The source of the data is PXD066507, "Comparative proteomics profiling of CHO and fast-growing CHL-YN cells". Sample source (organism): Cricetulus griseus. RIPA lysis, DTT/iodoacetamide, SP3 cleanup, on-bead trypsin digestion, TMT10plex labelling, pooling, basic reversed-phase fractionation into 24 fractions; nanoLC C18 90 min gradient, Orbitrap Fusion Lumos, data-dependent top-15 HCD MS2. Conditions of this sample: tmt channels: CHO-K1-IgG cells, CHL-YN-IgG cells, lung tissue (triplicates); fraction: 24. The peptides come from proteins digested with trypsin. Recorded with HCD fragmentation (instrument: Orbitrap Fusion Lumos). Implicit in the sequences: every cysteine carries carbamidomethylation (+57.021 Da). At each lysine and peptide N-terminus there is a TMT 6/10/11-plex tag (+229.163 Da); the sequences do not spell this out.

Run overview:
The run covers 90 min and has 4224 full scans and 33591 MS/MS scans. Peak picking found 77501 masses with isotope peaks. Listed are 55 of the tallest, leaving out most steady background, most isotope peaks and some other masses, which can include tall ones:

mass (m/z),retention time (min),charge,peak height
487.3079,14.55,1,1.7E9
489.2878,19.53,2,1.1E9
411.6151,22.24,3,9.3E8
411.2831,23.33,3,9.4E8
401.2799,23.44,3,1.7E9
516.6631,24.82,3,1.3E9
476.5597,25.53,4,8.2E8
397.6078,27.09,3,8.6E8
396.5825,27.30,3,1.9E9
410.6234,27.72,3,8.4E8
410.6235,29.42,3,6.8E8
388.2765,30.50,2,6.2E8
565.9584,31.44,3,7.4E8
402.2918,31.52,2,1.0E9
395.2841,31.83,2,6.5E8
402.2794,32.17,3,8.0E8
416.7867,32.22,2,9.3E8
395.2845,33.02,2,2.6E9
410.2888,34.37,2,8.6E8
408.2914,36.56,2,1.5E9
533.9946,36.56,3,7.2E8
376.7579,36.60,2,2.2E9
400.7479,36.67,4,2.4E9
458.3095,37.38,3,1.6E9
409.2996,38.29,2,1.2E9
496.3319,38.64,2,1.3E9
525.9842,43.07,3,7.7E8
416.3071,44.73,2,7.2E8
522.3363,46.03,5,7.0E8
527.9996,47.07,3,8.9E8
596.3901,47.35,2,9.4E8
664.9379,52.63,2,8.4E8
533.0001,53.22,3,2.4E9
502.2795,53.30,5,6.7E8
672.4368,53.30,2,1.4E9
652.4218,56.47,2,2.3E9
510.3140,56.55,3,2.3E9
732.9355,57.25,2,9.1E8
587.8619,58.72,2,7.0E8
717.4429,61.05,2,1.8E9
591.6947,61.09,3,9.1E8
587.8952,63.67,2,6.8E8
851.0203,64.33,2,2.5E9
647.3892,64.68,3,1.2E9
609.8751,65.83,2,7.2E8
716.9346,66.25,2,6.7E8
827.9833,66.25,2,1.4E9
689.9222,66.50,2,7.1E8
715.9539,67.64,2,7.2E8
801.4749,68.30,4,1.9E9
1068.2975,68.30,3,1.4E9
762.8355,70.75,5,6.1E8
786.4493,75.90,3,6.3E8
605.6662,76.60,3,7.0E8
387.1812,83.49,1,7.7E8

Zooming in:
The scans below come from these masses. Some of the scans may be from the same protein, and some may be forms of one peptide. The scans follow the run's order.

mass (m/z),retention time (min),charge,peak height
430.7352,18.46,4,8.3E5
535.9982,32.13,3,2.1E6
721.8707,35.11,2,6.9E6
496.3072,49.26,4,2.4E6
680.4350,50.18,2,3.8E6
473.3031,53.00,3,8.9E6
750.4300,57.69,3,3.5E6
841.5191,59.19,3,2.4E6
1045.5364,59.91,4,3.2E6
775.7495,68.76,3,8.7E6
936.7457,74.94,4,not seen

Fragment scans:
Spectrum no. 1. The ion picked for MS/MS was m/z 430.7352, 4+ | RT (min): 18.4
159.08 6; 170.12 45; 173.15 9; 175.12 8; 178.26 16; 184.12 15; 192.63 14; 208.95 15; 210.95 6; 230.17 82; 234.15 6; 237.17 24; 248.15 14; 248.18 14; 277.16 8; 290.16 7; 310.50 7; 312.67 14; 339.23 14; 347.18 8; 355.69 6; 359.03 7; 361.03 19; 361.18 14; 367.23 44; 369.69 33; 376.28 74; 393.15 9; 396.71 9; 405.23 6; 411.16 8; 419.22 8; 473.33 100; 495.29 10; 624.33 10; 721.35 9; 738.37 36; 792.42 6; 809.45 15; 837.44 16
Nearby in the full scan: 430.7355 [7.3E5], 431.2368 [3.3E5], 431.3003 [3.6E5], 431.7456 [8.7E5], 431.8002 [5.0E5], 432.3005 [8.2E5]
Likeliest peptide: HQENVHTGDPK, probability 99%
Annotation: 159.08 = internal-TG | 184.12 = b1²⁺ | 230.17 = whole tag | 237.17 = y2²⁺ | 248.15 = b2²⁺ | 312.67 = b3²⁺ | 339.23 = a1 | 361.18 = b4-NH3²⁺ | 367.23 = b1 | 369.69 = b4²⁺ | 376.28 = y1 | 411.16 = internal-HTGD | 419.22 = b5²⁺ | 473.33 = y2 | 495.29 = b2 | 624.33 = b3 | 721.35 = b4-NH3 | 738.37 = b4 | 809.45 = a5 | 837.44 = b5

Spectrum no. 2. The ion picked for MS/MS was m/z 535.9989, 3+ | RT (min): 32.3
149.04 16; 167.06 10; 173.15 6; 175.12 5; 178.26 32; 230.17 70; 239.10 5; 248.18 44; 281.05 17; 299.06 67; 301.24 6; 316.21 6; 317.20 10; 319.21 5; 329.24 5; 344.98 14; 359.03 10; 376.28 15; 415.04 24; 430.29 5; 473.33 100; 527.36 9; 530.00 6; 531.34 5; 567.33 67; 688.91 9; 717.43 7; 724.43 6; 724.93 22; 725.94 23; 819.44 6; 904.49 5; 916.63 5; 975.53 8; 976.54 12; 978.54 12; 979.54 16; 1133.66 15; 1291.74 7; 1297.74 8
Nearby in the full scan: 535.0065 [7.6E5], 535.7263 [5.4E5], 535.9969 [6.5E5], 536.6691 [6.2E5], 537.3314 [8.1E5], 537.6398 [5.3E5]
Likeliest peptide: SLKGSSDPK, probability 99%
Annotation: 230.17 = whole tag | 317.20 = b1 | 376.28 = y1 | 430.29 = b2 | 473.33 = y2 | 530.00 = precursor-H2O³⁺ | 567.33 = b7²⁺ | 819.44 = y6 | 1133.66 = b7

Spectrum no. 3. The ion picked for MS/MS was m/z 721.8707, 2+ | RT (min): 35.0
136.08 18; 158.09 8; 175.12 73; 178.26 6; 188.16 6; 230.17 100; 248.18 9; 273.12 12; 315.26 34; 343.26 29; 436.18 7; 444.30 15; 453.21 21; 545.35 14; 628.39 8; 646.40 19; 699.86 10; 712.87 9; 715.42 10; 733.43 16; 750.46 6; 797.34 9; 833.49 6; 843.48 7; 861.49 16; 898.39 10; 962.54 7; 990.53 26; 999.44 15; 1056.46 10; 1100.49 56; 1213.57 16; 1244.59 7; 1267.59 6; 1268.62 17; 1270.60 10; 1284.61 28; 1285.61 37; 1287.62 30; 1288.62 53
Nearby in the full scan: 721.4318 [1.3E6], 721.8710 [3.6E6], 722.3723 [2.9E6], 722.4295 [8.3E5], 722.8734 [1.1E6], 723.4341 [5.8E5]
Likeliest peptide: ITTTSQEYDR, probability 99%
Annotation: 136.08 = imm Y | 158.09 = y1-NH3 | 175.12 = y1 | 230.17 = whole tag | 273.12 = y2-NH3 | 315.26 = a1 | 343.26 = b1 | 436.18 = y3-NH3 | 444.30 = b2 | 453.21 = y3 | 545.35 = b3 | 628.39 = b4-H2O | 646.40 = b4 | 712.87 = precursor-H2O²⁺ | 715.42 = b5-H2O | 733.43 = b5 | 797.34 = y6 | 833.49 = a6 | 843.48 = b6-H2O | 861.49 = b6 | 898.39 = y7 | 962.54 = a7 | 990.53 = b7 | 999.44 = y8 | 1100.49 = y9 | 1268.62 = b9

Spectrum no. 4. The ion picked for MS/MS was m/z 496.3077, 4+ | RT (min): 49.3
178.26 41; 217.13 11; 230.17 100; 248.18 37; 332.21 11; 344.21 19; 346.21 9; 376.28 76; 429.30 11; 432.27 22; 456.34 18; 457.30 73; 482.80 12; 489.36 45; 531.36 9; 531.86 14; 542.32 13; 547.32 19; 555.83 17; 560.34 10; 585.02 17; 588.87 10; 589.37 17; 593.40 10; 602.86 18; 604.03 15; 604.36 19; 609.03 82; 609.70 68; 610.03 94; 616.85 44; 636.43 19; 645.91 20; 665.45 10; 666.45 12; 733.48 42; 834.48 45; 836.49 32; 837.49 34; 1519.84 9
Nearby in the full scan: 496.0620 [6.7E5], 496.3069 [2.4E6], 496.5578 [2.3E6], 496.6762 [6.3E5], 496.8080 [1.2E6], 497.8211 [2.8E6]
Likeliest peptide: FKETERPFIK, probability 99%
Annotation: 230.17 = whole tag | 376.28 = y1 | 432.27 = b3²⁺ | 482.80 = b4²⁺ | 489.36 = y2 | 547.32 = b5²⁺ | 560.34 = y7²⁺ | 616.85 = b6-NH3²⁺ | 636.43 = y3 | 733.48 = y4

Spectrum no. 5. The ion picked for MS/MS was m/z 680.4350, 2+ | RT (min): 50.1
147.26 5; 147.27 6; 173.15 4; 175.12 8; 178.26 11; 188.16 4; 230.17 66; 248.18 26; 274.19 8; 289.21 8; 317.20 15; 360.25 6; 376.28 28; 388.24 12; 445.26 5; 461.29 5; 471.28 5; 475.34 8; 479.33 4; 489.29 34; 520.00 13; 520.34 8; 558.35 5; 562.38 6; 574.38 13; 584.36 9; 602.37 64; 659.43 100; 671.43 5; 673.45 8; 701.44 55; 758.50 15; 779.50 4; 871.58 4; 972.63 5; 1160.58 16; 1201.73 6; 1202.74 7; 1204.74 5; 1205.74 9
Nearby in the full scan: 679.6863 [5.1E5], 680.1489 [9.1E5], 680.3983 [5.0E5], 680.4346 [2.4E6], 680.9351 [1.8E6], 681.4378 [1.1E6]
Likeliest peptide: SATLVPSVK, probability 99%
Annotation: 230.17 = whole tag | 289.21 = a1 | 317.20 = b1 | 360.25 = a2 | 376.28 = y1 | 388.24 = b2 | 461.29 = a3 | 471.28 = b3-H2O | 475.34 = y2 | 489.29 = b3 | 562.38 = y3 | 574.38 = a4 | 584.36 = b4-H2O | 602.37 = b4 | 659.43 = y4 | 671.43 = precursor-H2O²⁺ | 673.45 = a5 | 701.44 = b5 | 758.50 = y5 | 871.58 = y6 | 972.63 = y7

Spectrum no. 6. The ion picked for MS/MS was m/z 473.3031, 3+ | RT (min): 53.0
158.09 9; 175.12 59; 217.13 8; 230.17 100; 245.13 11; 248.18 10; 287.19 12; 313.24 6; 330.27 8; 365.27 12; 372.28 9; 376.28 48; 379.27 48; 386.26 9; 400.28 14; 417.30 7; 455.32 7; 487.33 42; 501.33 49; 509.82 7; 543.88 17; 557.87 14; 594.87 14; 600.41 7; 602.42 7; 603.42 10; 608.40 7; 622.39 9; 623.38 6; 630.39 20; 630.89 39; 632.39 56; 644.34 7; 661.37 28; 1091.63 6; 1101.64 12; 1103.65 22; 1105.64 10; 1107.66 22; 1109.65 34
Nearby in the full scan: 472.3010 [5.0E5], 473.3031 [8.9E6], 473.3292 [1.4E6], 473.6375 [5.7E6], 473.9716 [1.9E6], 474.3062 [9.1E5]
Likeliest peptide: GIKPFLER, probability 99%
Annotation: 158.09 = y1-NH3 | 175.12 = y1 | 230.17 = whole tag | 287.19 = b1 | 372.28 = a2 | 379.27 = b3²⁺ | 400.28 = b2 | 501.33 = b5²⁺ | 509.82 = y6²⁺ | 557.87 = b6²⁺ | 622.39 = b7²⁺ | 644.34 = y5-NH3 | 661.37 = y5

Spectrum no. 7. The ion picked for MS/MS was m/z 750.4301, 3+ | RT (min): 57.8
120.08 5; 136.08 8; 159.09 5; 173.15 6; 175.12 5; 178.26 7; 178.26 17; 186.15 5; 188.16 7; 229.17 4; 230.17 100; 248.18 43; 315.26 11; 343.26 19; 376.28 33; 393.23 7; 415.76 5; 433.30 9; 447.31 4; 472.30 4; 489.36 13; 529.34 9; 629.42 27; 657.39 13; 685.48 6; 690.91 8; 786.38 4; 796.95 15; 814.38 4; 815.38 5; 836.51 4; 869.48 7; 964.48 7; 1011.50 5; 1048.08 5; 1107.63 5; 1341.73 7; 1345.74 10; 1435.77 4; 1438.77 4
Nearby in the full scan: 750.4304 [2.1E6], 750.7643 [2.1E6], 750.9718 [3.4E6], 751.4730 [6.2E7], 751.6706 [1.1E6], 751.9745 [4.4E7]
Likeliest peptide: LWQPDACYKPVGK, probability 99%
Annotation: 136.08 = imm Y | 159.09 = imm W | 230.17 = whole tag | 315.26 = a1 | 343.26 = b1 | 376.28 = y1 | 433.30 = y2 | 529.34 = b2 | 629.42 = y4 | 657.39 = b3 | 690.91 = y8²⁺ | 796.95 = y10²⁺ | 869.48 = b5 | 964.48 = internal-PDACYK

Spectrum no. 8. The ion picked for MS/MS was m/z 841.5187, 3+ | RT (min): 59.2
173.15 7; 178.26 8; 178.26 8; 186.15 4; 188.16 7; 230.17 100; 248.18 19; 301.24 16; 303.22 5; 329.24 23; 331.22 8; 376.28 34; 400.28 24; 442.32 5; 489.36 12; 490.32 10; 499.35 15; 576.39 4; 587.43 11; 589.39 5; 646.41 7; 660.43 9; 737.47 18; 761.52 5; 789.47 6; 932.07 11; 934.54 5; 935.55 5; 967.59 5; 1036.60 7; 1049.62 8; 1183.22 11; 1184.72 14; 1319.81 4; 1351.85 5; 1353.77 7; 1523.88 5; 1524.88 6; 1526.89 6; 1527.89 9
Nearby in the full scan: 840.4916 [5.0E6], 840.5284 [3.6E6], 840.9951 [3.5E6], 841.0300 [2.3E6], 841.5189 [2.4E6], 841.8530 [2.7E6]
Likeliest peptide: KIATEKDFLEAVNK, probability 99%
Annotation: 230.17 = whole tag | 376.28 = y1 | 490.32 = y2 | 587.43 = b1 | 589.39 = y3 | 660.43 = y4 | 737.47 = b7²⁺ | 789.47 = y5 | 932.07 = b10²⁺ | 967.59 = b11²⁺ | 1049.62 = y7

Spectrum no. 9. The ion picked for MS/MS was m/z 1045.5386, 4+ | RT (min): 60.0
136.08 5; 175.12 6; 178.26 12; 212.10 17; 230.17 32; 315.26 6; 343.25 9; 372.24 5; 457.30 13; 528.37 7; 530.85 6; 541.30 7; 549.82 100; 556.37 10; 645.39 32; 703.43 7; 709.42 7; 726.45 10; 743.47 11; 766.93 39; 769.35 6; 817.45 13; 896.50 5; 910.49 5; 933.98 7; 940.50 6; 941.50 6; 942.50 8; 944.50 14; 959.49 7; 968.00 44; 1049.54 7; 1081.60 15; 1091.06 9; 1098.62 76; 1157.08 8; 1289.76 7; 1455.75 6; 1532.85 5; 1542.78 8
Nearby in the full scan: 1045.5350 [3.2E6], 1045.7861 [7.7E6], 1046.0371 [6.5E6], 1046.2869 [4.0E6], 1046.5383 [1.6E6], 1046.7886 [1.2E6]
Likeliest peptide: LNVFKNDQDTWDYTNPNLSGQGDPGSNPNKR, probability 99%
Annotation: 136.08 = imm Y | 175.12 = y1 | 212.10 = internal-NP | 230.17 = whole tag | 315.26 = a1 | 343.25 = b1 | 372.24 = y4²⁺ | 457.30 = b2 | 528.37 = a3 | 530.85 = b5²⁺ | 541.30 = y8-NH3²⁺ | 549.82 = y8²⁺ | 556.37 = b3 | 645.39 = b7²⁺ | 703.43 = b4 | 709.42 = b8²⁺ | 726.45 = y4-NH3 | 743.47 = y4 | 766.93 = b9²⁺ | 817.45 = b10²⁺ | 910.49 = b11²⁺ | 933.98 = y16²⁺ | 959.49 = b12-NH3²⁺ | 968.00 = b12²⁺ | 1049.54 = b13²⁺ | 1081.60 = y8-NH3 | 1091.06 = b14-H2O²⁺ | 1098.62 = y8 | 1157.08 = b15²⁺ | 1289.76 = b7 | 1455.75 = y12 | 1532.85 = b9 | 1542.78 = y13

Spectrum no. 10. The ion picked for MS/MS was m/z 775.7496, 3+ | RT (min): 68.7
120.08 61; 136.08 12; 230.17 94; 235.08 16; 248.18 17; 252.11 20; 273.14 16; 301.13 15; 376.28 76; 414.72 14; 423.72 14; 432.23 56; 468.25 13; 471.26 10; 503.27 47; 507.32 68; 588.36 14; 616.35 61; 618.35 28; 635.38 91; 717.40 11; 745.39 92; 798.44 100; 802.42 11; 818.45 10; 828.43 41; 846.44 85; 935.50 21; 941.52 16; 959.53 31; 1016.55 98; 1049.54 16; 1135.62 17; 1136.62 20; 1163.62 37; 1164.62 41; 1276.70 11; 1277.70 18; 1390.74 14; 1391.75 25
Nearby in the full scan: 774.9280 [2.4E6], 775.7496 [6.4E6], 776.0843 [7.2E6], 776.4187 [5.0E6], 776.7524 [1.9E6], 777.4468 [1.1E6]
Likeliest peptide: SDALETLGFLNHYQMK, probability 99%
Annotation: 120.08 = imm F | 136.08 = imm Y | 230.17 = whole tag | 252.11 = internal-NH | 273.14 = internal-HY-CO | 301.13 = internal-HY | 376.28 = y1 | 432.23 = b2 | 468.25 = y5²⁺ | 503.27 = b3 | 507.32 = y2 | 588.36 = a4 | 616.35 = b4 | 618.35 = y3-NH3 | 635.38 = y3 | 717.40 = a5 | 745.39 = b5 | 798.44 = y4 | 818.45 = a6 | 828.43 = b6-H2O | 846.44 = b6 | 935.50 = y5 | 941.52 = b7-H2O | 959.53 = b7 | 1016.55 = b8 | 1049.54 = y6 | 1135.62 = a9 | 1136.62 = a9+i | 1163.62 = b9 | 1164.62 = b9+i | 1276.70 = b10 | 1390.74 = b11

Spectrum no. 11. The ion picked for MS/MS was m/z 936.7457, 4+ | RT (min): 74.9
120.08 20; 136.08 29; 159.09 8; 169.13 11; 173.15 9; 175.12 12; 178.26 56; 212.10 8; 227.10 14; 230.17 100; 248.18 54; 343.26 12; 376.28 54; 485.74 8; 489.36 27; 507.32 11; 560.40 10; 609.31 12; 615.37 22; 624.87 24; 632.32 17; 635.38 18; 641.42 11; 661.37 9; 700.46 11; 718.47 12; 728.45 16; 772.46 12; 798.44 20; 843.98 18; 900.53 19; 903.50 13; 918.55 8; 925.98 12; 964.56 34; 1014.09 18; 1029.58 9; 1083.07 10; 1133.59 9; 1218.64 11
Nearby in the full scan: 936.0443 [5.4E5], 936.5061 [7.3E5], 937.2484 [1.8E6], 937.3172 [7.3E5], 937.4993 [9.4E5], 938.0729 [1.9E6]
Compared with scan 10, this peptide measures about 1418.73 Da heavier. The peaks in common include that scan's y1, y2, y3 and y4.
Likeliest peptide: SSSGLLEWDSKSDALETLGFLNHYQMK, probability 90%
Annotation: 120.08 = imm F | 136.08 = imm Y | 159.09 = imm W | 230.17 = whole tag | 376.28 = y1 | 507.32 = y2 | 635.38 = y3 | 661.37 = b5 | 798.44 = y4 | 903.50 = b7 | 925.98 = b13²⁺

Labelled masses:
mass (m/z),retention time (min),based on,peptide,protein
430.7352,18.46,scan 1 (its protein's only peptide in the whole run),HQENVHTGDPK,Zinc finger protein (A0A061I2A1) (rests on one peptide)
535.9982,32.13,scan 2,SLKGSSDPK,Anln
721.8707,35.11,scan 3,ITTTSQEYDR,Gak
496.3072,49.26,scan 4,FKETERPFIK,a variant or close relative of Anln
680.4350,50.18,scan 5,SATLVPSVK,Anln
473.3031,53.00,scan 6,GIKPFLER,Anln
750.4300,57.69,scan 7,LWQPDACYKPVGK,Anln
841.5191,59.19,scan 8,KIATEKDFLEAVNK,Psmc2
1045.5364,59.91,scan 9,LNVFKNDQDTWDYTNPNLSGQGDPGSNPNKR,Hnrnpl
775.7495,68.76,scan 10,SDALETLGFLNHYQMK,Hnrnpl
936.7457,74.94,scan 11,SSSGLLEWDSKSDALETLGFLNHYQMK,Hnrnpl

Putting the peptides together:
- Scans 2, 4, 5, 6 and 7: 5 peptides of Anillin (Anln, A0A9J7JNQ8) or of its close relatives.
- Scans 9, 10 and 11: 3 peptides of Heterogeneous nuclear ribonucleoprotein L (Hnrnpl, A0A8C2L885). These scans cover residues 272-302 and 578-604 of its 625 residues.